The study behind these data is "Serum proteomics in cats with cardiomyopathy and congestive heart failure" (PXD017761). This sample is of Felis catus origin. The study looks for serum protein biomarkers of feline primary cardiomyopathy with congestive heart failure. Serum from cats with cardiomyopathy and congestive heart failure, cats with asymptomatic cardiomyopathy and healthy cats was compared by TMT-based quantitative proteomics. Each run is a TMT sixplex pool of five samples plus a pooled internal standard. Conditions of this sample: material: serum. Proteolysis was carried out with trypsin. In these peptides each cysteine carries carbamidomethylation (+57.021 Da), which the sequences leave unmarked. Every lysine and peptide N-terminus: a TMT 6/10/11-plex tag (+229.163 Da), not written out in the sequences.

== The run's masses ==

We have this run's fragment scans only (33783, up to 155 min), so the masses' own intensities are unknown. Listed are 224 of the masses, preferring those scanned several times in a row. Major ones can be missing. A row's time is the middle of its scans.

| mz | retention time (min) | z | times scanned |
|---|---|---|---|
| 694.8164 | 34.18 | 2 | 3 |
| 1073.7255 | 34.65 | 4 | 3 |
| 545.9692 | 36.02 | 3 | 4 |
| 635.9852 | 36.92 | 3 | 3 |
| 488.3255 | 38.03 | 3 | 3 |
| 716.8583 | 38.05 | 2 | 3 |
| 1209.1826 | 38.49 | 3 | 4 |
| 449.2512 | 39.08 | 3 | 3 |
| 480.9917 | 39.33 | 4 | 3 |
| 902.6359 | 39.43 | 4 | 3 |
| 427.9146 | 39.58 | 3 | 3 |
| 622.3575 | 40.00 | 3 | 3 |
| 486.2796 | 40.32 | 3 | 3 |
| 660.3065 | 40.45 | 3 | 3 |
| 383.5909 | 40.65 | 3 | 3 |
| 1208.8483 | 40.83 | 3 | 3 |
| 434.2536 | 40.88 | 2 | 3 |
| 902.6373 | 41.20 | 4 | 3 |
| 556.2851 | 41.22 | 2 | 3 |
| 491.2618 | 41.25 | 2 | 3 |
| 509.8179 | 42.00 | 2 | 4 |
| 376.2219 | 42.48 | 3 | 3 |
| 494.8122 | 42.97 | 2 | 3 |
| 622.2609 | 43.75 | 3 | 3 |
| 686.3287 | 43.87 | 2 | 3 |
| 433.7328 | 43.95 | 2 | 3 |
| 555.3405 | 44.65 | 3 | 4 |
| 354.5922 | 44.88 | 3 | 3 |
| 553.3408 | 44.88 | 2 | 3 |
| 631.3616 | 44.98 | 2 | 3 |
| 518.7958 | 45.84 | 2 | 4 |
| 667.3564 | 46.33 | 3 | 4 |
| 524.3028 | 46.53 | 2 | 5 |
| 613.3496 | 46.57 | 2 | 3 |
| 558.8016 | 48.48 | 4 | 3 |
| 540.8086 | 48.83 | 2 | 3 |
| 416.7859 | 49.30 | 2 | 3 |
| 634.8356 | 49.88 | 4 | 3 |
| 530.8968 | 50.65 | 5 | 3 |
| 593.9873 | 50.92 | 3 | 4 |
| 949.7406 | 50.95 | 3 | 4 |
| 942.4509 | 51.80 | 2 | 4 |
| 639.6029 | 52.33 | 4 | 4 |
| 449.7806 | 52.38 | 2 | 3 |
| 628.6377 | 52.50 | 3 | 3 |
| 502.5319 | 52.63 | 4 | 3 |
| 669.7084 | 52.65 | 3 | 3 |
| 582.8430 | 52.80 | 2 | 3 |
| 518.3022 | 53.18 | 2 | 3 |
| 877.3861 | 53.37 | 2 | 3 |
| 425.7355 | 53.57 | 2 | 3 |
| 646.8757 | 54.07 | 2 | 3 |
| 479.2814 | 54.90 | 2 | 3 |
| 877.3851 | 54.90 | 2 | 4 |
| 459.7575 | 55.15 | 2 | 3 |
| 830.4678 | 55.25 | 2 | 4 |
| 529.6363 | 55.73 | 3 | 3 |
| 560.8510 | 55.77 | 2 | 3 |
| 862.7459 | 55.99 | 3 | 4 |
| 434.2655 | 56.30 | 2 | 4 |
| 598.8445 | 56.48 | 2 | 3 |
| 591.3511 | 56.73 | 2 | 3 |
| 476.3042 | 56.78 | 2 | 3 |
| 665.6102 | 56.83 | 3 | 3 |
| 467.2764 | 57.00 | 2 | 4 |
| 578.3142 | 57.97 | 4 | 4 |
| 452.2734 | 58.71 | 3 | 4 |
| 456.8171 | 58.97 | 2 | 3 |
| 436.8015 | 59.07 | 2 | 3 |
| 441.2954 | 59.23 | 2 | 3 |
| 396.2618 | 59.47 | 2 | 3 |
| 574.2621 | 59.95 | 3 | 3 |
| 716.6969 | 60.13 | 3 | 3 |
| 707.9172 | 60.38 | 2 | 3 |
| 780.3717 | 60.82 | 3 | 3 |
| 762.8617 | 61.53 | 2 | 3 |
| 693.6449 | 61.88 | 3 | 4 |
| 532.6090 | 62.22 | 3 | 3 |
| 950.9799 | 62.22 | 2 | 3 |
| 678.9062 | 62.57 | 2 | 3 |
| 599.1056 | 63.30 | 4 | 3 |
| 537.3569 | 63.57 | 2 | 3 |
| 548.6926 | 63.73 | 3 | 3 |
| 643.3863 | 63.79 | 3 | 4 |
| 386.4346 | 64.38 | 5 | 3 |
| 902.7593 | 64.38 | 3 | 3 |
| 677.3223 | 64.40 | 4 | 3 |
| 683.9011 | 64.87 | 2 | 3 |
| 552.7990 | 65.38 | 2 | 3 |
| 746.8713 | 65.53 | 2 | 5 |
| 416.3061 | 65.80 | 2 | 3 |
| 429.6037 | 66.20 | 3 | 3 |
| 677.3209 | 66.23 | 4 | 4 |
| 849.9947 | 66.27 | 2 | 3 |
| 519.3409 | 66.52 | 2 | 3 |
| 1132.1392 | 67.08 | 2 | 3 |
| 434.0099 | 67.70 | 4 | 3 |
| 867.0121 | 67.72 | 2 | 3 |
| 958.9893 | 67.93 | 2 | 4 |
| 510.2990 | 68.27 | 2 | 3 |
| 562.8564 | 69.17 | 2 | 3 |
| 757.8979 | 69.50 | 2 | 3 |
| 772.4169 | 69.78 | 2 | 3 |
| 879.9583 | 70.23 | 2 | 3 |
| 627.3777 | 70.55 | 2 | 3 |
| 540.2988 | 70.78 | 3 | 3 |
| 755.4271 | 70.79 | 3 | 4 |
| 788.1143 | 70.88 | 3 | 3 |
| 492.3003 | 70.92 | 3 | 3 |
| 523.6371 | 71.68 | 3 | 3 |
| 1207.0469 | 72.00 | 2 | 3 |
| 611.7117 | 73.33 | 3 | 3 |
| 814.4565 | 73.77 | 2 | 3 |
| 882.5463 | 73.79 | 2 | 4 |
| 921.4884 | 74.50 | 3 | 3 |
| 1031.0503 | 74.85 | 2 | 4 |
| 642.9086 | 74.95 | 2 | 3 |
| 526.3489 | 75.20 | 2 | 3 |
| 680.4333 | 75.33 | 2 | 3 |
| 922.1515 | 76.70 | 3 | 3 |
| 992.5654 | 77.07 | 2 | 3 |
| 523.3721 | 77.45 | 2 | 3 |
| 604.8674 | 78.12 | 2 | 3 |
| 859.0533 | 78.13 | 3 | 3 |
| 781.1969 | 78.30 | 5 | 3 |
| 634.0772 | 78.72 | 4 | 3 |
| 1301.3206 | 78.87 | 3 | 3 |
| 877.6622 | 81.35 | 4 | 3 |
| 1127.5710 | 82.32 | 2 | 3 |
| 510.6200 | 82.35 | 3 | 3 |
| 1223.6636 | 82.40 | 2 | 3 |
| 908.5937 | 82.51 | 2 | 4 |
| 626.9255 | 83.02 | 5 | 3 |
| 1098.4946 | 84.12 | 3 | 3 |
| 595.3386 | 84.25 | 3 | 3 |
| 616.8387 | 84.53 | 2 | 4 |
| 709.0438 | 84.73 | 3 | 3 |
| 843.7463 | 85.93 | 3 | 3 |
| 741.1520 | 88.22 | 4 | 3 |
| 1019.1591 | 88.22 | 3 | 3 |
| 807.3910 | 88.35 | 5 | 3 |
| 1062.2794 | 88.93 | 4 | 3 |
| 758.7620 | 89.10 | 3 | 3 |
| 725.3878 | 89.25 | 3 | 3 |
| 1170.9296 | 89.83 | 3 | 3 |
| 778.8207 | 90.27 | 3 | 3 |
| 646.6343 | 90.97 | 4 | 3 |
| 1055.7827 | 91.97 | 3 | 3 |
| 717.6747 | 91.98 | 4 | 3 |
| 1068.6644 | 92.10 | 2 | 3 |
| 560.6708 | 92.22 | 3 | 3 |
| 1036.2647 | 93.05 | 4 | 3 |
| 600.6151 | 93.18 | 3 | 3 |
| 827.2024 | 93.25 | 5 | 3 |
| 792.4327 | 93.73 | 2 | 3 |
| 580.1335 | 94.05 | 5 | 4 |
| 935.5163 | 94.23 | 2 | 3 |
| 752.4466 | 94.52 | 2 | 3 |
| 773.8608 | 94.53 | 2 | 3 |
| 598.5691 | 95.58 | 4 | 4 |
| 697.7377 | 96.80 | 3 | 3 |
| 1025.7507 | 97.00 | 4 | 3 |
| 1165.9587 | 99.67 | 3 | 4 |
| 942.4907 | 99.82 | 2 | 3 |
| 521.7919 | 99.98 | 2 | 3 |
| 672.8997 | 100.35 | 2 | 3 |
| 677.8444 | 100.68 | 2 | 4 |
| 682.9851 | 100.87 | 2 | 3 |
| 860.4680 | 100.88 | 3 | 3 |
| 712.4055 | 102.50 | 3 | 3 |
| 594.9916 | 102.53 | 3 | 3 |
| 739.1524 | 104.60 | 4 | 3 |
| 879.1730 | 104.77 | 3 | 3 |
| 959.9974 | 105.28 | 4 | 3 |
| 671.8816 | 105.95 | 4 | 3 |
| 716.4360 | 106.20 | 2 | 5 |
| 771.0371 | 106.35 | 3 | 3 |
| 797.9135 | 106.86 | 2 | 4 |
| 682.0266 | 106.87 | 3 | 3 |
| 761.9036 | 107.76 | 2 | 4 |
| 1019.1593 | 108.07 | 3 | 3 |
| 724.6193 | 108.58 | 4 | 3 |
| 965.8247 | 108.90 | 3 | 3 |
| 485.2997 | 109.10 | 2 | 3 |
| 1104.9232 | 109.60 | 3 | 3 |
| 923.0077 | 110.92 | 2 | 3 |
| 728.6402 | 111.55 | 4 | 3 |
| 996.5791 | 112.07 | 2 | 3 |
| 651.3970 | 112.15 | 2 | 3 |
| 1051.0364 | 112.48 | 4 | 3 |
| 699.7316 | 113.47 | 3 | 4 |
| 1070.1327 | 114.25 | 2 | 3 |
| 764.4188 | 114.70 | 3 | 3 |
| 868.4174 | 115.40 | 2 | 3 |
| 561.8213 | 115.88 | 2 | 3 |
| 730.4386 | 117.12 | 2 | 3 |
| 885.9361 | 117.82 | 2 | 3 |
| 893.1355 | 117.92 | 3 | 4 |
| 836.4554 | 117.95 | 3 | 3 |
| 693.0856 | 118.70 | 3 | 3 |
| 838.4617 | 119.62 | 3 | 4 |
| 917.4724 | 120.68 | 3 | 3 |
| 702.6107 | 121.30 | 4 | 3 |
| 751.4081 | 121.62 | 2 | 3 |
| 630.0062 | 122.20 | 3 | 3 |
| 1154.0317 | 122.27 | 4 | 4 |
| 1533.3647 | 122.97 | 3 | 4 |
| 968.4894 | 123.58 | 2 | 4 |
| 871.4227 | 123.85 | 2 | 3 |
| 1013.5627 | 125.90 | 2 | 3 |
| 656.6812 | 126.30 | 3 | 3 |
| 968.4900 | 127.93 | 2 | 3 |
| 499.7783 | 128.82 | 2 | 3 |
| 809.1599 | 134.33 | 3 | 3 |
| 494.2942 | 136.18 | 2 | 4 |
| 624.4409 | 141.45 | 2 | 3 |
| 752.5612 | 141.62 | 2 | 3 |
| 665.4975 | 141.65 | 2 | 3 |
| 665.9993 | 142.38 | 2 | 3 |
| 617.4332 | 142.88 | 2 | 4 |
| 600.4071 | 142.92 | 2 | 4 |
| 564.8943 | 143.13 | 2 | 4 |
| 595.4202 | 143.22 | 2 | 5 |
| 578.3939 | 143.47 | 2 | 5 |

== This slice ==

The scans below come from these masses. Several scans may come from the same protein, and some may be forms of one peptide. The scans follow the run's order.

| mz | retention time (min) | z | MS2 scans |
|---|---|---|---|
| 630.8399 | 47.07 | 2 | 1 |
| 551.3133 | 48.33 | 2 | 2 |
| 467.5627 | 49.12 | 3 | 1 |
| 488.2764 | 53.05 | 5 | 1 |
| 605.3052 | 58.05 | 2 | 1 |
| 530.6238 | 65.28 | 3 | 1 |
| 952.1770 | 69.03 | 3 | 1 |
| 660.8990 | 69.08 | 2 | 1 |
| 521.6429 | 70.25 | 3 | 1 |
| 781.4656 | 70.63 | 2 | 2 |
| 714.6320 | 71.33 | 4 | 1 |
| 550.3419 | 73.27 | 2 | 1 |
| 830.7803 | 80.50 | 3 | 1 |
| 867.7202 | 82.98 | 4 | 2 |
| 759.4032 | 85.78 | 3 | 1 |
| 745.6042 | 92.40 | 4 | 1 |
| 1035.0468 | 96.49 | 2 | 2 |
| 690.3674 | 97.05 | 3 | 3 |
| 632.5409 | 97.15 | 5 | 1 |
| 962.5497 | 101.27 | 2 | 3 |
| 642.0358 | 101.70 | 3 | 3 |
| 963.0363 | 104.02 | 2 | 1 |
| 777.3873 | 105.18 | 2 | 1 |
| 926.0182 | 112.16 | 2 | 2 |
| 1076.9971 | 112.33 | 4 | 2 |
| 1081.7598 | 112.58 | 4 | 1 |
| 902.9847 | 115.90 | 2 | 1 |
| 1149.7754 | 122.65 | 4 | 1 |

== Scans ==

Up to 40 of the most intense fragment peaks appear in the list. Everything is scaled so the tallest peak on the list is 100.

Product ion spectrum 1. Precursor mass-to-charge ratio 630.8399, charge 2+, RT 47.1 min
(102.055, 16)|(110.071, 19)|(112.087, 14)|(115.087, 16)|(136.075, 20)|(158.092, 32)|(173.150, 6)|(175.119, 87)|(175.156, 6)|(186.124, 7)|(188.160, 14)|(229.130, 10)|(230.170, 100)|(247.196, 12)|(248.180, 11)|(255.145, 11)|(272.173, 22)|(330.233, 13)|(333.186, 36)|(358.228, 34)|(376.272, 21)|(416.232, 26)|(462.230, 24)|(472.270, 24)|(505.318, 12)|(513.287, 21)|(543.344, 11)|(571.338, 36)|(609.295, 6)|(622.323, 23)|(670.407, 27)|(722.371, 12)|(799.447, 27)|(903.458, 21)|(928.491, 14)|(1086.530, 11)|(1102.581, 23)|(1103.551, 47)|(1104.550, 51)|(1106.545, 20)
Best match: QNVVEESAR
ID confidence: confident
Source protein: Alpha-2-macroglobulin (A2M, A0ABI7YCN6)
What each peak is:
  230.170 whole tag
  175.119 y1
  333.186 y3
  571.338 b3
  358.228 b1
  158.092 y1-NH3
  670.407 b4
  799.447 b5
  462.230 y4
  472.270 b2
  622.323 p-NH3++
  903.458 y8
  102.055 E immonium
  928.491 b6
  112.087 R-NH3 immonium
  330.233 a1
  543.344 a3
  229.130 y2-NH3

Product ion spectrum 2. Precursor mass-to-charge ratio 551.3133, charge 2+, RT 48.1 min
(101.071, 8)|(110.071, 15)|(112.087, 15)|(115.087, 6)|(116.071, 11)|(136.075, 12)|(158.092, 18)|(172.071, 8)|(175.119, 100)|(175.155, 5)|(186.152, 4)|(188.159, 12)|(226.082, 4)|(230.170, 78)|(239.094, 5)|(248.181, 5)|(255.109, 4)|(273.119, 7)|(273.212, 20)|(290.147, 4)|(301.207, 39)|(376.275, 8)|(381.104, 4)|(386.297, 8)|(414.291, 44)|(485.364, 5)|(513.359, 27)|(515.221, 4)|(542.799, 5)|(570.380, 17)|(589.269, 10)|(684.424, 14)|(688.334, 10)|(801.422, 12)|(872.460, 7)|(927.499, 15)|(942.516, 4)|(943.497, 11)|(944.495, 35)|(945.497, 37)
Best match: ALVGNQDR
ID confidence: confident
Source protein: Alpha-2-macroglobulin (A2M, A0ABI7YCN6)
What each peak is:
  175.119 y1
  230.170 whole tag
  414.291 b2
  301.207 b1
  513.359 b3
  273.212 a1
  158.092 y1-NH3
  570.380 b4
  927.499 b7
  112.087 R-NH3 immonium
  684.424 b5
  801.422 y7
  589.269 y5
  688.334 y6
  386.297 a2
  101.071 Q immonium
  172.071 internal GN
  273.119 y2-NH3
  542.799 p-NH3++
  485.364 a3
  515.221 y4-NH3
  290.147 y2

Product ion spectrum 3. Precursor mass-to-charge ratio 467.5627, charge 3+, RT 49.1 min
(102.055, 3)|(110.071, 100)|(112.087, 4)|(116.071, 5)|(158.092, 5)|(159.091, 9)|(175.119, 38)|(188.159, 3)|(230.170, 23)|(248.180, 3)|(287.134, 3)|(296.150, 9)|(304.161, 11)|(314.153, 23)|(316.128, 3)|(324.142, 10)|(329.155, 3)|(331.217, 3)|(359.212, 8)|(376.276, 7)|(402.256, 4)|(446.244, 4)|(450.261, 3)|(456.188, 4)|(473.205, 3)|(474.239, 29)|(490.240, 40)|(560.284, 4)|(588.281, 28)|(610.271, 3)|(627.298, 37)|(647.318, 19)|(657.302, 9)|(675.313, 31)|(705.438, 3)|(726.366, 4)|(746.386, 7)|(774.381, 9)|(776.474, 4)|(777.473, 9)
Best match: EDNSVHWER
ID confidence: confident
Source protein: Alpha-2-macroglobulin (A2M, A0ABI7YCN6)
What each peak is:
  110.071 H immonium
  490.240 y3
  175.119 y1
  627.298 y4
  675.313 b4
  474.239 b2
  588.281 b3
  314.153 y4++
  230.170 whole tag
  647.318 a4
  304.161 y2
  324.142 internal HW
  159.091 W immonium
  296.150 internal HW-CO
  657.302 b4-H2O
  774.381 b5
  359.212 b1
  746.386 a5
  158.092 y1-NH3
  560.284 a3
  446.244 a2
  112.087 R-NH3 immonium
  726.366 y5
  610.271 y4-NH3
  331.217 a1
  287.134 y2-NH3
  102.055 E immonium
  316.128 internal WE

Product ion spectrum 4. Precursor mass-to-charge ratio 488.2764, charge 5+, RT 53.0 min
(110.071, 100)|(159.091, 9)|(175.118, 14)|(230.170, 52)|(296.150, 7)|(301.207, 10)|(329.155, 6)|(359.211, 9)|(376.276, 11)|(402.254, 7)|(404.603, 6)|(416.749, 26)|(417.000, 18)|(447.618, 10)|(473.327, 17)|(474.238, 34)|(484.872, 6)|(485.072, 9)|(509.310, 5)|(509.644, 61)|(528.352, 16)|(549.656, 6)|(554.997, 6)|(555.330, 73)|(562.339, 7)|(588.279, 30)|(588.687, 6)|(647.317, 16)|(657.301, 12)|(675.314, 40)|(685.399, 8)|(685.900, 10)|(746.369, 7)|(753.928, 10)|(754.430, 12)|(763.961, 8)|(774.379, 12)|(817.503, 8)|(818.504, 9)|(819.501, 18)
Compared with scan 3, this peptide measures about 1036.68 Da heavier. Shared peaks include scan 3's b1, b2, b3, b4 and b5.
Best match: EDNSVHWERPQKPK
ID confidence: confident
Source protein: Alpha-2-macroglobulin (A2M, A0ABI7YCN6)
What each peak is:
  110.071 H immonium
  555.330 y9+++
  509.644 y8+++
  230.170 whole tag
  675.314 b4
  474.238 b2
  588.279 b3
  473.327 y2
  528.352 y5++
  647.317 a4
  774.379 b5
  657.301 b4-H2O
  376.276 y1
  447.618 y7+++
  359.211 b1
  485.072 p-NH3^5 13C
  159.091 W immonium
  763.961 y8++
  484.872 p-NH3^5
  404.603 y6+++

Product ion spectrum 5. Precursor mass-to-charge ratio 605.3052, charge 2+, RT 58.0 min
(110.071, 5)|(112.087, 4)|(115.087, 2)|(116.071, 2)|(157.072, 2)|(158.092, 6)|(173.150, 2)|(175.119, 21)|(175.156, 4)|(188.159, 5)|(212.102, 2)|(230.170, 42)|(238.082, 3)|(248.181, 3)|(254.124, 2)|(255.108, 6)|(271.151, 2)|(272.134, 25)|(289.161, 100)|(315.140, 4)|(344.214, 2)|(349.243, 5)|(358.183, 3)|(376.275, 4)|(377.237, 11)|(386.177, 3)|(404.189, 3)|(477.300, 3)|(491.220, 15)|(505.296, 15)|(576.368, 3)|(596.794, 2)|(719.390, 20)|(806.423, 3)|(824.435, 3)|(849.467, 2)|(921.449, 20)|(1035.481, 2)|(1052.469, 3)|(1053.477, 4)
Best match: FQVDSN(deam)NR
ID confidence: confident
Source protein: Alpha-2-macroglobulin (A2M, A0ABI7YCN6)
What each peak is:
  289.161 y2
  230.170 whole tag
  272.134 y2-NH3
  175.119 y1
  921.449 b6
  719.390 b4
  491.220 y4
  505.296 b2
  377.237 b1
  158.092 y1-NH3
  349.243 a1
  112.087 R-NH3 immonium
  806.423 b5
  576.368 a3
  477.300 a2
  404.189 y3
  386.177 y3-H2O
  271.151 y2-H2O
  596.794 p-NH3++

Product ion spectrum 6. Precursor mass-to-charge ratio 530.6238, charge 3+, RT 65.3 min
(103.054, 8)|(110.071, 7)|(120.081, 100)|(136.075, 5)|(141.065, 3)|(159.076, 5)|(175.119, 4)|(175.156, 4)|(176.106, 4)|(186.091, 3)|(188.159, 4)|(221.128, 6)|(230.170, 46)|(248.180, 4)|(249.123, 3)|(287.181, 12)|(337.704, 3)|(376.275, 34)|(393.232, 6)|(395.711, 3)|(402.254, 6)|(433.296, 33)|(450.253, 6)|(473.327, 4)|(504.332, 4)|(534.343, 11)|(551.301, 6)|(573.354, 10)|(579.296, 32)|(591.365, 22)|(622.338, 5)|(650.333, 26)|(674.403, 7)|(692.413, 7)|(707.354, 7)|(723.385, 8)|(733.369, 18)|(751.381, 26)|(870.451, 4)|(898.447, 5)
Best match: YGEATFTGTGK
ID confidence: confident
Source protein: Alpha-2-macroglobulin (A2M, A0ABI7YCN6)
What each peak is:
  120.081 F immonium
  230.170 whole tag
  376.275 y1
  433.296 y2
  579.296 b3
  650.333 b4
  751.381 b5
  591.365 y4
  733.369 b5-H2O
  287.181 y4-H2O++
  534.343 y3
  573.354 y4-H2O
  723.385 a5
  674.403 y5-H2O
  692.413 y5
  221.128 internal TF-CO
  393.232 b1
  551.301 a3
  450.253 b2
  622.338 a4
  136.075 Y immonium
  159.076 internal TG
  898.447 b6
  870.451 a6
  141.065 internal TG-H2O
  337.704 y5-H2O++
  249.123 internal TF

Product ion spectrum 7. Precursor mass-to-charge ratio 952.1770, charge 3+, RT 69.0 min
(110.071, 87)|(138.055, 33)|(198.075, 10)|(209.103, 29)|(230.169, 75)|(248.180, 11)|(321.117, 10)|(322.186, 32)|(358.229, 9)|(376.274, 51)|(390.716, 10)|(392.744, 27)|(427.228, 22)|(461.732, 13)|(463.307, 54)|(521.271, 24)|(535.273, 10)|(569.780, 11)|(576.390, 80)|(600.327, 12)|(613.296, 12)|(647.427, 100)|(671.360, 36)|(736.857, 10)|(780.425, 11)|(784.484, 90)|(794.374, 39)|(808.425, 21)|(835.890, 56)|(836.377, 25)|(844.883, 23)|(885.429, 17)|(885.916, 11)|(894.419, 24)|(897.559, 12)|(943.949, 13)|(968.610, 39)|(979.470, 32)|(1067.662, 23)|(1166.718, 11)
Best match: QQNAHGGFSSTQDTVVALHALSK
ID confidence: confident
Source protein: Alpha-2-macroglobulin (A2M, A0ABI7YCN6)
What each peak is:
  647.427 y4
  784.484 y5
  110.071 H immonium
  576.390 y3
  230.169 whole tag
  835.890 b14-H2O++
  463.307 y2
  376.274 y1
  968.610 y7
  794.374 b13++
  671.360 b4
  979.470 b17++
  322.186 internal ALH
  209.103 internal AH
  392.744 y5++
  836.377 b14-NH3++
  894.419 b15++
  1067.662 y8
  844.883 b14++
  808.425 b5
  885.429 b15-H2O++
  943.949 b16++
  461.732 b7++
  613.296 b10-H2O++
  897.559 y6
  600.327 b3
  780.425 a5
  885.916 b15-NH3++
  569.780 b9-H2O++
  1166.718 y9
  535.273 b8++
  736.857 b12++
  358.229 b1

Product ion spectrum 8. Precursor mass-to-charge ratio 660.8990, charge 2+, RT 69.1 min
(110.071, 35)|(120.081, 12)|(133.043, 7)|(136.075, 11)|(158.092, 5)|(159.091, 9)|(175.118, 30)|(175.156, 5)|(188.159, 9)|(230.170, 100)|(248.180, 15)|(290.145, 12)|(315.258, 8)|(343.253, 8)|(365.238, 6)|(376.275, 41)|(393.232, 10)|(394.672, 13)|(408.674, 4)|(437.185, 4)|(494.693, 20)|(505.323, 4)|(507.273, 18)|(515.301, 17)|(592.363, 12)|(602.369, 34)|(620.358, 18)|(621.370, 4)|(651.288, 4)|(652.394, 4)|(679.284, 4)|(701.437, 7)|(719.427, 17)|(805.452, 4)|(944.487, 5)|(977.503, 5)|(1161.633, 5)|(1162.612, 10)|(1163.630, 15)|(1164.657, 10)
Best match: YNIVPEK
ID confidence: confident
Source protein: Alpha-2-macroglobulin (A2M, A0ABI7YCN6)
What each peak is:
  230.170 whole tag
  376.275 y1
  602.369 y3
  620.358 b3
  507.273 b2
  719.427 b4
  592.363 a3
  136.075 Y immonium
  393.232 b1
  701.437 y4
  365.238 a1

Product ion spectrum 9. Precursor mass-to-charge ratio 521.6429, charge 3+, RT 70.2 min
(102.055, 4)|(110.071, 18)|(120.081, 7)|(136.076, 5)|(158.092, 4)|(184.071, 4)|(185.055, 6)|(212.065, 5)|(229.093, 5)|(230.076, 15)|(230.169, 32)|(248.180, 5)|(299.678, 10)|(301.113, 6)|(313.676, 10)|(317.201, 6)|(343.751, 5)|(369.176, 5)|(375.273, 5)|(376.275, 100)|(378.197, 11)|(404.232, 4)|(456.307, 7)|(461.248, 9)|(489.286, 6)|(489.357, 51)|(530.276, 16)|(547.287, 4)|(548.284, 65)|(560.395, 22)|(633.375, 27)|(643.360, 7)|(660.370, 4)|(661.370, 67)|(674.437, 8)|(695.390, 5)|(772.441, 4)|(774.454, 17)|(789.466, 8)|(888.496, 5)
Best match: SSGSLLNN(deam)AIK
ID confidence: tentative
Other possibilities: SSGSLLN(deam)NAIK [tentative]
Source protein: Alpha-2-macroglobulin (A2M, A0ABI7YCN6)
What each peak is (top candidate):
  376.275 y1
  661.370 b5
  548.284 b4
  489.357 y2
  230.169 whole tag
  633.375 a5
  560.395 y3
  774.454 b6
  530.276 b4-H2O
  230.076 internal NN(deam)
  789.466 y5
  643.360 b5-H2O
  317.201 b1
  301.113 internal NN(deam)A
  888.496 b7
  772.441 y5-NH3
  404.232 b2

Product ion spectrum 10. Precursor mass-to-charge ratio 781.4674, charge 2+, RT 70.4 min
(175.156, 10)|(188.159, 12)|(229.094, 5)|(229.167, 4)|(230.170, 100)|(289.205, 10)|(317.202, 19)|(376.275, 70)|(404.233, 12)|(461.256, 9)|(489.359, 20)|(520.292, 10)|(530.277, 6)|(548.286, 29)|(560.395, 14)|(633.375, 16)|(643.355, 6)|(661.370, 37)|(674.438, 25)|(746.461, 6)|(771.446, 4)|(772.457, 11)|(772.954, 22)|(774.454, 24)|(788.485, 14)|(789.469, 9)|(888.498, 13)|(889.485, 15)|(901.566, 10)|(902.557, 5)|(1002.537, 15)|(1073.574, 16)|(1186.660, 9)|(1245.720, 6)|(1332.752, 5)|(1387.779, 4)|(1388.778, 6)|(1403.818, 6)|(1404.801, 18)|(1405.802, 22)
Best match: SSGSLLNNAIK
ID confidence: confident
Source protein: Alpha-2-macroglobulin (A2M, A0ABI7YCN6)
What each peak is:
  230.170 whole tag
  376.275 y1
  661.370 b5
  548.286 b4
  674.438 y4
  774.454 b6
  772.954 p-NH3++
  489.359 y2
  317.202 b1
  1073.574 b9
  633.375 a5
  1002.537 b8
  560.395 y3
  788.485 y5
  888.498 b7
  404.233 b2
  772.457 p-H2O++
  901.566 y6
  289.205 a1
  520.292 a4
  1186.660 b10
  461.256 b3
  643.355 b5-H2O
  746.461 a6
  530.277 b4-H2O
  229.094 internal NN

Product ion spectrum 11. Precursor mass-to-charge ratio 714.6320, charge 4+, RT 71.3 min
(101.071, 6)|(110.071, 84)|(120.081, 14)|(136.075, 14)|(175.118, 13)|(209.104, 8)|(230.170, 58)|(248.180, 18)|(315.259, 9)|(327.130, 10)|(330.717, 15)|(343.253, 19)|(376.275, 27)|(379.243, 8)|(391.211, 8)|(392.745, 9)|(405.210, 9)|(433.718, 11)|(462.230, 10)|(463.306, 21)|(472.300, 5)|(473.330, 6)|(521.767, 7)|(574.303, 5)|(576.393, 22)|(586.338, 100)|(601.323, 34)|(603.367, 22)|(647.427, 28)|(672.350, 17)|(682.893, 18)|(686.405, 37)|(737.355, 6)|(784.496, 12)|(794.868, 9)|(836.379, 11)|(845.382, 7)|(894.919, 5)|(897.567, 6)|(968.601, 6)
Relative to scan 7, the neutral mass is about 0.99 Da heavier. Shared peaks include scan 7's y1, y2, y3, y4, y5, y5++, y6 and y7. Shifted by that mass, divided by the ion's charge: that scan's b3 to 601.323, b4 to 672.350, b7++ to 462.230, b12++ to 737.355, b13++ to 794.868.
Best match: QQN(deam)AHGGFSSTQDTVVALHALSK
ID confidence: leaning
Other possibilities: Q(deam)QNAHGGFSSTQDTVVALHALSK [doubtful]; QQ(deam)NAHGGFSSTQDTVVALHALSK [doubtful]
Source protein: Alpha-2-macroglobulin (A2M, A0ABI7YCN6)
What each peak is (top candidate):
  110.071 H immonium
  230.170 whole tag
  601.323 b3
  647.427 y4
  376.275 y1
  576.393 y3
  463.306 y2
  672.350 b4
  120.081 F immonium
  784.496 y5
  433.718 b6++
  836.379 b14-H2O++
  462.230 b7++
  392.745 y5++
  405.210 b5++
  794.868 b13++
  209.104 internal AH
  845.382 b14++
  101.071 Q immonium
  897.567 y6
  968.601 y7
  737.355 b12++
  894.919 b15++

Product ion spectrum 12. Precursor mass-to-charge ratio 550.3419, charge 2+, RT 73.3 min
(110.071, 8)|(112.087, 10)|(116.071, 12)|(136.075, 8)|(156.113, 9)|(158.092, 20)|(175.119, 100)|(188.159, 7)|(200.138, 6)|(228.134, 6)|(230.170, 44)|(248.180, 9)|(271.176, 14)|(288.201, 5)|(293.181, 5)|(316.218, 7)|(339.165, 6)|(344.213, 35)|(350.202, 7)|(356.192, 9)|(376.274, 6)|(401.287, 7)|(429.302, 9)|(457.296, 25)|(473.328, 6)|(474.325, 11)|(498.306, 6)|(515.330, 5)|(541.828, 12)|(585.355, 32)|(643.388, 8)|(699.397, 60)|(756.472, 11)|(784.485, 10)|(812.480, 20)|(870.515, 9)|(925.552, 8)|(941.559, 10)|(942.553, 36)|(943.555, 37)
Best match: NLQNLLR
ID confidence: tentative
Other possibilities: NIQNLLR [tentative]
Source protein: Alpha-2-macroglobulin (A2M, A0ABI7YCN6)
What each peak is (top candidate):
  175.119 y1
  699.397 b4
  230.170 whole tag
  344.213 b1
  585.355 b3
  457.296 b2
  158.092 y1-NH3
  812.480 b5
  271.176 y2-NH3
  541.828 p-NH3++
  756.472 y6
  112.087 R-NH3 immonium
  784.485 a5
  356.192 internal LQN
  429.302 a2
  643.388 y5
  401.287 y3
  316.218 a1
  200.138 internal NL-CO
  498.306 y4-NH3
  228.134 internal NL
  288.201 y2
  515.330 y4

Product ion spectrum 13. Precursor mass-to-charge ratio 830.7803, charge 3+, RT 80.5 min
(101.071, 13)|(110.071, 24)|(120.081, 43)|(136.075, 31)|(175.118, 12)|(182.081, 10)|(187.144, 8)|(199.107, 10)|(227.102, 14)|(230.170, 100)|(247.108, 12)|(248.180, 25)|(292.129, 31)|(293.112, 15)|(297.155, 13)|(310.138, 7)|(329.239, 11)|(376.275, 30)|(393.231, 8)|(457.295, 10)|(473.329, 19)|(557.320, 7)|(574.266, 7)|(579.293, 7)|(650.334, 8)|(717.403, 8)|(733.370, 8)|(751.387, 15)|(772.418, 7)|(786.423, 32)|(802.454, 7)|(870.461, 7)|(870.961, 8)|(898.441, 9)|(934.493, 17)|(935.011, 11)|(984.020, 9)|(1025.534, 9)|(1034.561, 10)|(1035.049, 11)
Against scan 6, this peptide measures about 900.47 Da heavier. Shared peaks include that scan's b1, b3, b4, b5 and b6.
Best match: YGEATFTGTGKPAQVTIQY
ID confidence: confident
Source protein: Alpha-2-macroglobulin (A2M, A0ABI7YCN6)
What each peak is:
  230.170 whole tag
  120.081 F immonium
  786.423 b11++
  292.129 y2-H2O
  136.075 Y immonium
  934.493 b14++
  751.387 b5
  293.112 y2-NH3
  297.155 internal PAQ
  101.071 Q immonium
  182.081 y1
  1034.561 b16++
  1025.534 b16-H2O++
  984.020 b15++
  898.441 b6
  870.961 b13++ 13C
  650.334 b4
  733.370 b5-H2O
  393.231 b1
  310.138 y2
  579.293 b3
  870.461 b13++

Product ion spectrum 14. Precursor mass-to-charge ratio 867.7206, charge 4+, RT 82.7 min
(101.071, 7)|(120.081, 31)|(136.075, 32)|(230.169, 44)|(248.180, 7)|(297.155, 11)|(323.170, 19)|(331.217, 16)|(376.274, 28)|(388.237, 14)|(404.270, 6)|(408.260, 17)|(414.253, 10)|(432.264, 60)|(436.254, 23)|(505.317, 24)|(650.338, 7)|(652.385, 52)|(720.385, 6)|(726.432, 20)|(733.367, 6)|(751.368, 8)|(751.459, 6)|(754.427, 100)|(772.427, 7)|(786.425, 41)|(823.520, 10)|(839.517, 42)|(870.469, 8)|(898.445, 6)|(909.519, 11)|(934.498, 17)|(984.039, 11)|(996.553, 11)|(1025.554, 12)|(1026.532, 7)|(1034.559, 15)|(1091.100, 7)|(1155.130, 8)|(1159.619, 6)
Against scan 13, this peptide measures about 977.53 Da heavier. Recurring here: scan 13's b4, b6, b11++, b13++, b14++, b15++ and b16++. Shifted by that mass: scan 13's y1 to 1159.619 (y8 here).
Best match: YGEATFTGTGKPAQVTIQYSGTVFEK
ID confidence: confident
Source protein: Alpha-2-macroglobulin (A2M, A0ABI7YCN6)
What each peak is:
  652.385 y3
  230.169 whole tag
  786.425 b11++
  136.075 Y immonium
  120.081 F immonium
  376.274 y1
  505.317 y2
  934.498 b14++
  1034.559 b16++
  1025.554 b16-H2O++
  297.155 internal PAQ
  909.519 y6
  984.039 b15++
  996.553 y7
  870.469 b13++
  1155.130 b18++
  101.071 Q immonium
  1091.100 b17++
  650.338 b4
  733.367 b5-H2O
  898.445 b6
  1159.619 y8
  751.459 y4

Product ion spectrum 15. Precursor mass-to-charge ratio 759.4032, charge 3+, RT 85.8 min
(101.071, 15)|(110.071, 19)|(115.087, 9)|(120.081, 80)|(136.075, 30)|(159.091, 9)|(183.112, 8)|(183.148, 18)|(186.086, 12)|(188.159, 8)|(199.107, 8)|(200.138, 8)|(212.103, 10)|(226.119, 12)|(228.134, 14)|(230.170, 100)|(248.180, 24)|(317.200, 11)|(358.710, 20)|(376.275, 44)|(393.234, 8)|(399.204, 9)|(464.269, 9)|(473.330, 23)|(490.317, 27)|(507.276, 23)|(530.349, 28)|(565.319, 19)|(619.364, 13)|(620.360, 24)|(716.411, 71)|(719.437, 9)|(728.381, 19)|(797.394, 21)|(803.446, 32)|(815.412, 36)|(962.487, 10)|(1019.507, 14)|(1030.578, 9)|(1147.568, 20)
Best match: SFTYSFGQVNLSPENK
ID confidence: leaning
What each peak is:
  230.170 whole tag
  120.081 F immonium
  716.411 y4
  376.275 y1
  815.412 b5
  803.446 y5
  136.075 Y immonium
  490.317 y2
  507.276 y7-NH3++
  797.394 b5-H2O
  358.710 y4++
  1147.568 b8
  565.319 b3
  728.381 b4
  101.071 Q immonium
  1019.507 b7
  228.134 internal QV
  619.364 y3
  186.086 internal GQ
  317.200 b1
  962.487 b6
  464.269 b2
  1030.578 y7
  200.138 internal QV-CO

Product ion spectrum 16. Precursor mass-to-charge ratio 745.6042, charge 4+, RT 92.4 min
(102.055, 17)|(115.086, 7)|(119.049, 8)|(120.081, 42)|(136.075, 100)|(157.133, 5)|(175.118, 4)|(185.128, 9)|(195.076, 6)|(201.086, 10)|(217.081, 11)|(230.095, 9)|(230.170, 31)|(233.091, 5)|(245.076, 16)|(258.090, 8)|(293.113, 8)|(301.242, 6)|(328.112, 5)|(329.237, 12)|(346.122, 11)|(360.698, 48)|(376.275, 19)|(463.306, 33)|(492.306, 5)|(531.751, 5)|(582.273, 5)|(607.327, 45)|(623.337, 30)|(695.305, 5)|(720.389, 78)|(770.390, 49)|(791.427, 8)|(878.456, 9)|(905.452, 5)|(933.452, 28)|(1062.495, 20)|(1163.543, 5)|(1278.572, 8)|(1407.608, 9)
Best match: VYDYYETDEFAIAEYSAPCSK
ID confidence: confident
Source protein: Alpha-2-macroglobulin (A2M, A0ABI7YCN6)
What each peak is:
  136.075 Y immonium
  720.389 y4
  770.390 b4
  360.698 y4++
  607.327 b3
  120.081 F immonium
  463.306 y2
  230.170 whole tag
  623.337 y3
  933.452 b5
  1062.495 b6
  376.275 y1
  102.055 E immonium
  245.076 internal DE
  329.237 b1
  346.122 internal ETD
  217.081 internal TD
  201.086 internal AE
  1407.608 b9
  878.456 y6
  185.128 internal AI
  230.095 internal PC-CO
  791.427 y5
  293.113 internal YE
  258.090 internal PC
  1278.572 b8
  301.242 a1
  328.112 internal ETD-H2O
  1163.543 b7
  905.452 a5
  157.133 internal AI-CO

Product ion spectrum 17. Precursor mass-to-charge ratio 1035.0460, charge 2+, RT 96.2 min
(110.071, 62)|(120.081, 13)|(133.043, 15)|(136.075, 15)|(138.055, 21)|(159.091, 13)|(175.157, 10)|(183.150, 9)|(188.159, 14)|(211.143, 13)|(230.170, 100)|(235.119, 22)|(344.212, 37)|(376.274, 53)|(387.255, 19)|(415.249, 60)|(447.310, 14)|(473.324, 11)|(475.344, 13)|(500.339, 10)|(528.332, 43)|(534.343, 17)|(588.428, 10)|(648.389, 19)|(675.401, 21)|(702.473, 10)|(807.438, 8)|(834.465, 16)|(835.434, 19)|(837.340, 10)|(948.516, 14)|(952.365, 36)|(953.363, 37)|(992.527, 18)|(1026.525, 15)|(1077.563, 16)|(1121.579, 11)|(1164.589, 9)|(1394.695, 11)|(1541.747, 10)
Best match: NALFCLESAWNSAK
ID confidence: confident
Source protein: Alpha-2-macroglobulin (A2M, A0ABI7YCN6)
What each peak is:
  230.170 whole tag
  415.249 b2
  376.274 y1
  528.332 b3
  344.212 b1
  675.401 b4
  648.389 y4
  387.255 a2
  835.434 b5
  992.527 y7
  534.343 y3
  1077.563 b7
  834.465 y5
  1026.525 p-NH3++
  133.043 C(cam) immonium
  948.516 b6
  447.310 y2
  120.081 F immonium
  159.091 W immonium
  1394.695 y10
  1121.579 y8
  500.339 a3
  1541.747 y11
  1164.589 b8
  807.438 a5

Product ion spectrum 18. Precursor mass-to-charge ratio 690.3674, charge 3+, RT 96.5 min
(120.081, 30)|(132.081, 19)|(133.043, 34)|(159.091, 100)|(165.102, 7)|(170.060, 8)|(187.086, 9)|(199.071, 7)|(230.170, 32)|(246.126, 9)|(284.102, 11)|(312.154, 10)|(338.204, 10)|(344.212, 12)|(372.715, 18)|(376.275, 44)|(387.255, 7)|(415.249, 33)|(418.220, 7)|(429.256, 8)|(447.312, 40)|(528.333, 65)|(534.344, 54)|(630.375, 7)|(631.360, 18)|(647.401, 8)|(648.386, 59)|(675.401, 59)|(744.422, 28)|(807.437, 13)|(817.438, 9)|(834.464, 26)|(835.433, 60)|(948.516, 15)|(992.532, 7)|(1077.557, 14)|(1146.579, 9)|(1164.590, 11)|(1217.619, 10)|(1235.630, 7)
Same neutral mass as scan 17, at another charge and at about the same time. The peaks in common include that scan's b7, b8, y1, y2, y3, y4, y5 and y7.
Best match: NALFCLESAWNSAK
ID confidence: confident
Source protein: Alpha-2-macroglobulin (A2M, A0ABI7YCN6)
What each peak is:
  159.091 W immonium
  528.333 b3
  835.433 b5
  648.386 y4
  675.401 b4
  534.344 y3
  376.275 y1
  447.312 y2
  133.043 C(cam) immonium
  415.249 b2
  230.170 whole tag
  120.081 F immonium
  834.464 y5
  631.360 y4-NH3
  948.516 b6
  1077.557 b7
  807.437 a5
  344.212 b1
  1164.590 b8
  1217.619 b9-H2O
  1146.579 b8-H2O
  1235.630 b9
  387.255 a2
  630.375 y4-H2O
  992.532 y7

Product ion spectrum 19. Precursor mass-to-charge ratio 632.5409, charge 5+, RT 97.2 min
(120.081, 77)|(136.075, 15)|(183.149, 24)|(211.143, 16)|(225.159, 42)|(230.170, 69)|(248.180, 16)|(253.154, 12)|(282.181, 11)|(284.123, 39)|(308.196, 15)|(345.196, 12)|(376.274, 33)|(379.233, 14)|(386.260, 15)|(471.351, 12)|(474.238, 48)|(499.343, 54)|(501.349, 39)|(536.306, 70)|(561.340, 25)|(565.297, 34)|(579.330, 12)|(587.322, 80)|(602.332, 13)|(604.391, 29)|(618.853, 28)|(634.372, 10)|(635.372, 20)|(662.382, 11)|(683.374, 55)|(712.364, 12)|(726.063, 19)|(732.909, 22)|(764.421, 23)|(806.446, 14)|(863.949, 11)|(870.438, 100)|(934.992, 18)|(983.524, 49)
Best match: DELPADLPPLAADFVEDKEVCK
ID confidence: leaning
What each peak is:
  870.438 b6
  587.322 b3
  120.081 F immonium
  536.306 y2
  230.170 whole tag
  683.374 y7++
  983.524 b7
  474.238 b2
  284.123 internal PAD
  565.297 internal PPLAAD
  376.274 y1
  618.853 y6++
  561.340 y5++
  183.149 internal LP-CO
  764.421 y4
  732.909 y8++
  635.372 y3
  726.063 y15+++
  934.992 y12++
  211.143 internal LP
  308.196 internal LPP
  806.446 y9++
  379.233 internal PPLA
  602.332 internal EDK
  345.196 b1
  863.949 y10++
  282.181 internal LPA

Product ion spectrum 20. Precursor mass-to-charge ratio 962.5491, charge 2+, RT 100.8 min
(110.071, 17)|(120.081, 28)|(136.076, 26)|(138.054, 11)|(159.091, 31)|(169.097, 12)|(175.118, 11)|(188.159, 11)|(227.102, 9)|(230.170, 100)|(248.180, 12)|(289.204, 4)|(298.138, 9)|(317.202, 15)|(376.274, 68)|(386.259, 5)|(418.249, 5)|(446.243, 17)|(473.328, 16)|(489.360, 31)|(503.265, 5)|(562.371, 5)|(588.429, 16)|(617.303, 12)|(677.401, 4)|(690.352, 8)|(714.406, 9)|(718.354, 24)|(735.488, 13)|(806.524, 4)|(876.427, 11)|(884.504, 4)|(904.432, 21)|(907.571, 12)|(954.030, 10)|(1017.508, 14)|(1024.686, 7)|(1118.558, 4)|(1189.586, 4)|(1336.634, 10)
Best match: SEGNTWLTAFVLK
ID confidence: confident
Source protein: Alpha-2-macroglobulin (A2M, A0ABI7YCN6)
What each peak is:
  230.170 whole tag
  376.274 y1
  489.360 y2
  159.091 W immonium
  120.081 F immonium
  718.354 b5
  904.432 b6
  446.243 b2
  588.429 y3
  317.202 b1
  1017.508 b7
  735.488 y4
  907.571 y6
  617.303 b4
  954.030 p-NH3++
  503.265 b3
  418.249 a2
  289.204 a1
  1118.558 b8
  806.524 y5
  1189.586 b9

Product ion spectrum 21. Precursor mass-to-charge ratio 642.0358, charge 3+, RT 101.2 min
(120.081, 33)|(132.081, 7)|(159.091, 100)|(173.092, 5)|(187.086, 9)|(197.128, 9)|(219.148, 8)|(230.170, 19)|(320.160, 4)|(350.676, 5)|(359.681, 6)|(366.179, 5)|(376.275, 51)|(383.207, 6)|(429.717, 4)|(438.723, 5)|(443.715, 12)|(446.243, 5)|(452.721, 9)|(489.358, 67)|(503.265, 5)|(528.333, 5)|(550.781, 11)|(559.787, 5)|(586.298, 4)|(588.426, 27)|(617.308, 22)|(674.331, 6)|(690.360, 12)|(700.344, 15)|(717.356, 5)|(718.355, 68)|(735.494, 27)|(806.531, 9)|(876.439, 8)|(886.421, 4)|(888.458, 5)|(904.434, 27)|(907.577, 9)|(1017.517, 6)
The same neutral mass as scan 20, in a different charge state and at about the same time. Recurring here: scan 20's b6, b7, y1, y2, y3, y4, y5 and y6.
Best match: SEGNTWLTAFVLK
ID confidence: confident
Source protein: Alpha-2-macroglobulin (A2M, A0ABI7YCN6)
What each peak is:
  159.091 W immonium
  718.355 b5
  489.358 y2
  376.275 y1
  120.081 F immonium
  588.426 y3
  904.434 b6
  735.494 y4
  617.308 b4
  230.170 whole tag
  700.344 b5-H2O
  690.360 a5
  907.577 y6
  806.531 y5
  876.439 a6
  1017.517 b7
  173.092 internal TA
  446.243 b2
  503.265 b3
  886.421 b6-H2O
  320.160 internal TAF

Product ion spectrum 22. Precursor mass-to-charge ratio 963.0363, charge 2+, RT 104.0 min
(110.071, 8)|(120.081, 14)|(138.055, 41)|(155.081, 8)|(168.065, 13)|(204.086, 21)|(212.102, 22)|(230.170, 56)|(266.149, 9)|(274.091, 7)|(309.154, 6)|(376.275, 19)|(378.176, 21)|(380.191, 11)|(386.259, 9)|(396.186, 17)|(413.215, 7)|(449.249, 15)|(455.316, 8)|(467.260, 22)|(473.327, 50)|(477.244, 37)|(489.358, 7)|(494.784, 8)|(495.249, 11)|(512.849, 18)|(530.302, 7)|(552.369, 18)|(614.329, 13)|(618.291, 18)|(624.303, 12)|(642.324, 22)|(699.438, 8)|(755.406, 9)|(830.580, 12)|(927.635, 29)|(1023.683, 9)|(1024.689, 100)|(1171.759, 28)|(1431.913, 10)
Best match: SEGN(deam)TWLTAFVLK
ID confidence: doubtful
Source protein: Alpha-2-macroglobulin (A2M, A0ABI7YCN6), if the peptide is right
What each peak is:
  230.170 whole tag
  376.275 y1
  618.291 b4
  120.081 F immonium
  489.358 y2

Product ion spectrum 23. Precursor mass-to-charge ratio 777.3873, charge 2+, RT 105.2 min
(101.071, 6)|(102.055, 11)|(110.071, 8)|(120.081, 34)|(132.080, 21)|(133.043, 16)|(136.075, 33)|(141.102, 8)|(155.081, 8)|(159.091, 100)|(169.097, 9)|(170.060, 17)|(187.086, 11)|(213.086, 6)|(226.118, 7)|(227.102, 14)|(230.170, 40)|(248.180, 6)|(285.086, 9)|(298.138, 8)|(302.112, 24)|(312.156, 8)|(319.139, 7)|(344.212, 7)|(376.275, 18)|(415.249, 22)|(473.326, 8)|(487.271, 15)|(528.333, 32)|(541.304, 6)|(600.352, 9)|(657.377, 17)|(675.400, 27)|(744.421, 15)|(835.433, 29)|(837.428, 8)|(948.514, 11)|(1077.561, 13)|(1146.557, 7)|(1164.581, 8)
Compared with scan 17, this peptide measures about 515.32 Da lighter. Shared peaks include scan 17's b1, b2, b3, b4, b5, b6, b7 and b8. Shifted by that mass: that scan's y5 to 319.139 (y2 here).
Best match: NALFCLESAWN
ID confidence: confident
Source protein: Alpha-2-macroglobulin (A2M, A0ABI7YCN6)
What each peak is:
  159.091 W immonium
  230.170 whole tag
  120.081 F immonium
  528.333 b3
  835.433 b5
  675.400 b4
  302.112 y2-NH3
  415.249 b2
  133.043 C(cam) immonium
  1077.561 b7
  948.514 b6
  102.055 E immonium
  1164.581 b8
  319.139 y2
  344.212 b1

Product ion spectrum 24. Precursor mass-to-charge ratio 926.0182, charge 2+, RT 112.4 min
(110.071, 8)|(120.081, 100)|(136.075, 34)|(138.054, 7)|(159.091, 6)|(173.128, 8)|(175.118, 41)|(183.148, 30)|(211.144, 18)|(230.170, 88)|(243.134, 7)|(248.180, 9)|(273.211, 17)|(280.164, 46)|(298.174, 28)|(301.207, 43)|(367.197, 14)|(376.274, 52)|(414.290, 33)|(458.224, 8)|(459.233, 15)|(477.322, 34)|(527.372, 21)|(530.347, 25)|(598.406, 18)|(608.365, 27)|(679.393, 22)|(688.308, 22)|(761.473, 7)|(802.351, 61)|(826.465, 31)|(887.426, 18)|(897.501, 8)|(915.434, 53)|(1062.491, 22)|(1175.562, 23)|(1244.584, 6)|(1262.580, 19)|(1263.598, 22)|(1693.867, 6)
Relative to scan 2, this peptide measures about 749.41 Da heavier. The peaks in common include that scan's b1, b2 and y1.
Best match: ALLAYAFALVGNQDR
ID confidence: fairly confident
Source protein: Alpha-2-macroglobulin (A2M, A0ABI7YCN6)
What each peak is:
  120.081 F immonium
  230.170 whole tag
  301.207 b1
  175.118 y1
  136.075 Y immonium
  414.290 b2
  527.372 b3
  598.406 b4
  273.211 a1
  761.473 b5

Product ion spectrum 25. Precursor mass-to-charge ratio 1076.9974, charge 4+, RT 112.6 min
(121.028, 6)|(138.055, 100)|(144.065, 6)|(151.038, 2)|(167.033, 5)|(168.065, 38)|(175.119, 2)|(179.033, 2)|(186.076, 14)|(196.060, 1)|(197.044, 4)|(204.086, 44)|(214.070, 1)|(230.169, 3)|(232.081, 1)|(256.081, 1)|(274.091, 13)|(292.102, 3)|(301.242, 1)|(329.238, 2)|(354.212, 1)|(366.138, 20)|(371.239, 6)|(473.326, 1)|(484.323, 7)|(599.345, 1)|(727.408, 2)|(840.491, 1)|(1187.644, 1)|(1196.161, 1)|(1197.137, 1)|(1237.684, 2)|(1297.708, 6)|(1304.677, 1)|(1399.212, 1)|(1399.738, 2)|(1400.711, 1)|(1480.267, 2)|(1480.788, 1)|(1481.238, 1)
Best match: VTN(HexNAc4Hex5NeuAc1)ETLSLSFMVLQDIPVR
ID confidence: fairly confident
Source protein: Alpha-2-macroglobulin (A2M, A0ABI7YCN6)
What each peak is:
  138.055 ox HexNAc fragment
  204.086 ox HexNAc
  168.065 ox HexNAc-2H2O
  366.138 ox HexHexNAc
  186.076 ox HexNAc-H2O
  274.091 ox NeuAc-H2O
  484.323 y4
  144.065 ox HexNAc fragment
  1297.708 Y1++
  371.239 y3
  292.102 ox NeuAc
  230.169 whole tag
  175.119 y1
  1480.267 Y3++
  329.238 b1
  727.408 y6
  1196.161 Y0++
  840.491 y7
  354.212 y3-NH3
  301.242 a1
  599.345 y5

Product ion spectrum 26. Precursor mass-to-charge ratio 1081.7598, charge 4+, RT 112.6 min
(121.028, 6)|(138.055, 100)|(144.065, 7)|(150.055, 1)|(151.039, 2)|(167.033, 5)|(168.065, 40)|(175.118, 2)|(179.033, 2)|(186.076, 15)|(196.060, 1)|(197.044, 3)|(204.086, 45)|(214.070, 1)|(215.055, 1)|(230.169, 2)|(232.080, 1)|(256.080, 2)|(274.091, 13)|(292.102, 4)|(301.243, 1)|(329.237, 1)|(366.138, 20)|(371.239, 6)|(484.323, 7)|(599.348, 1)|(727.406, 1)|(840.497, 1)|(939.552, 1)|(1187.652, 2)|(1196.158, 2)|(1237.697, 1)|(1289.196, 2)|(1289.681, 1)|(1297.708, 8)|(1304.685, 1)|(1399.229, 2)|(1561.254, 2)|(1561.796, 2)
Best match: VTNETLSLSFMVLQDIPVR carrying about 1931 Da of N-glycan of unsettled composition, taking the precursor as the M+2 isotope peak
ID confidence: fairly confident
Source protein: Alpha-2-macroglobulin (A2M, A0ABI7YCN6)
What each peak is:
  138.055 ox HexNAc fragment
  204.086 ox HexNAc
  168.065 ox HexNAc-2H2O
  366.138 ox HexHexNAc
  186.076 ox HexNAc-H2O
  1297.708 Y1++
  484.323 y4
  144.065 ox HexNAc fragment
  371.239 y3
  175.118 y1
  230.169 whole tag
  1196.158 Y0++
  1399.229 Y2++
  840.497 y7
  599.348 y5
  329.237 b1
  301.243 a1
  1304.685 y11
  727.406 y6
  939.552 y8

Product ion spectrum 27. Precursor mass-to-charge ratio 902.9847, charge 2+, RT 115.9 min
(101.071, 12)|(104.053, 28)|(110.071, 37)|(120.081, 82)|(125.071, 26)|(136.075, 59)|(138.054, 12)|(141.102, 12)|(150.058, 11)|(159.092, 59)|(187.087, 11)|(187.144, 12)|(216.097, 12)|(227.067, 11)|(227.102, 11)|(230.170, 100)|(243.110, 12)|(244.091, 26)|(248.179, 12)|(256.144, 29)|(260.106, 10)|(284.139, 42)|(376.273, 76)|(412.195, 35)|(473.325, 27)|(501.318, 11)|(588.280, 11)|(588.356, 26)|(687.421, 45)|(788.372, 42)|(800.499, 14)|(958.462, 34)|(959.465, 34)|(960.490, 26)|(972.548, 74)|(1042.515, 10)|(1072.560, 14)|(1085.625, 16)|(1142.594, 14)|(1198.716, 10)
Best match: ASISVLGDILGSAMQN
ID confidence: fairly confident
Source protein: Alpha-2-macroglobulin (A2M, A0ABI7YCN6)
What each peak is:
  230.170 whole tag
  972.548 b8
  687.421 b5
  104.053 M immonium
  473.325 a3
  588.356 b4
  244.091 y2-NH3
  1085.625 b9
  800.499 b6
  101.071 Q immonium
  216.097 internal GSA
  501.318 b3
  1198.716 b10

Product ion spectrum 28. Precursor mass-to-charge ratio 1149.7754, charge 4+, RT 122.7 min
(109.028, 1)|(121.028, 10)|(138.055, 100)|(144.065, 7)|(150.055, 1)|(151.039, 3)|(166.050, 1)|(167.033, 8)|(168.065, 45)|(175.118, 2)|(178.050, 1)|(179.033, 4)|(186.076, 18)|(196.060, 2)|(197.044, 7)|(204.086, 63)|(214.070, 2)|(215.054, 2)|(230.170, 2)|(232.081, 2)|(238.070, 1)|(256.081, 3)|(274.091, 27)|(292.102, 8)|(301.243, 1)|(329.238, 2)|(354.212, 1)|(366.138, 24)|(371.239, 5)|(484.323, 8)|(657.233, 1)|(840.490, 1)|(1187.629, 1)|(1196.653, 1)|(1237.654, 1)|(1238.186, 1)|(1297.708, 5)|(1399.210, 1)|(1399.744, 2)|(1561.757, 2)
Best match: no confident match

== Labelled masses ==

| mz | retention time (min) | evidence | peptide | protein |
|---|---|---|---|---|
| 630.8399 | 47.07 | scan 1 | QNVVEESAR | A2M |
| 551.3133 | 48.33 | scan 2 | ALVGNQDR | A2M |
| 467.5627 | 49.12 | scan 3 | EDNSVHWER | A2M |
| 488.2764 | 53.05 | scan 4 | EDNSVHWERPQKPK | A2M |
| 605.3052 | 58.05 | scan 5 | FQVDSN(deam)NR | A2M |
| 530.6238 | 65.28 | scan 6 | YGEATFTGTGK | A2M |
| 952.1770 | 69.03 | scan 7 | QQNAHGGFSSTQDTVVALHALSK | A2M |
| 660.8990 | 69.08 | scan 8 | YNIVPEK | A2M |
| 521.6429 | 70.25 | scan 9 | SSGSLLNN(deam)AIK (site uncertain) | A2M |
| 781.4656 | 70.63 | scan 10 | SSGSLLNNAIK | A2M |
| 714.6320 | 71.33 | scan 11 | QQN(deam)AHGGFSSTQDTVVALHALSK (site uncertain) | A2M |
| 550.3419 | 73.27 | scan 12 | NLQNLLR (I or L uncertain) | A2M |
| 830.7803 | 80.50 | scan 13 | YGEATFTGTGKPAQVTIQY | A2M |
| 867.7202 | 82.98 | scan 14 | YGEATFTGTGKPAQVTIQYSGTVFEK | A2M |
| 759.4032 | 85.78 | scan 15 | SFTYSFGQVNLSPENK (uncertain) | - |
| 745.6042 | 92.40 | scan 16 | VYDYYETDEFAIAEYSAPCSK | A2M |
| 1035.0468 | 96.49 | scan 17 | NALFCLESAWNSAK | A2M |
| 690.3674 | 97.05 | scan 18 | NALFCLESAWNSAK | A2M |
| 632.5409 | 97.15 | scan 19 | DELPADLPPLAADFVEDKEVCK (uncertain) | - |
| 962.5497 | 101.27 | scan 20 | SEGNTWLTAFVLK | A2M |
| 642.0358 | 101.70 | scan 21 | SEGNTWLTAFVLK | A2M |
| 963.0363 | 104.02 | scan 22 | SEGN(deam)TWLTAFVLK (only a guess) | A2M, if the peptide is right |
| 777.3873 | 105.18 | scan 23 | NALFCLESAWN | A2M |
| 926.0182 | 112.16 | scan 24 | ALLAYAFALVGNQDR | A2M |
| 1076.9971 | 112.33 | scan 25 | VTN(HexNAc4Hex5NeuAc1)ETLSLSFMVLQDIPVR | A2M |
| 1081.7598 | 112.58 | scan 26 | VTNETLSLSFMVLQDIPVR, glycosylated (about 1931 Da of glycan, composition uncertain), taking the precursor as the M+2 isotope peak | A2M |
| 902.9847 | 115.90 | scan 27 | ASISVLGDILGSAMQN | A2M |
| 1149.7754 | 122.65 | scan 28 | unlabelled | - |

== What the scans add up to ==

- Scans 1, 2, 3, 4, 5, 6, 7, 8, 9, 10, 11, 12, 13, 14, 16, 17, 18, 20, 21, 23, 24, 25, 26 and 27: 19 peptides of Alpha-2-macroglobulin (A2M, A0ABI7YCN6). These scans cover residues 927-957, 1025-1037, 1072-1082, 1113-1126, 1138-1152, 1167-1180, 1231-1287, 1320-1326, 1412-1430 and 1439-1459 of its 1464 residues. Scan 22 may belong here too.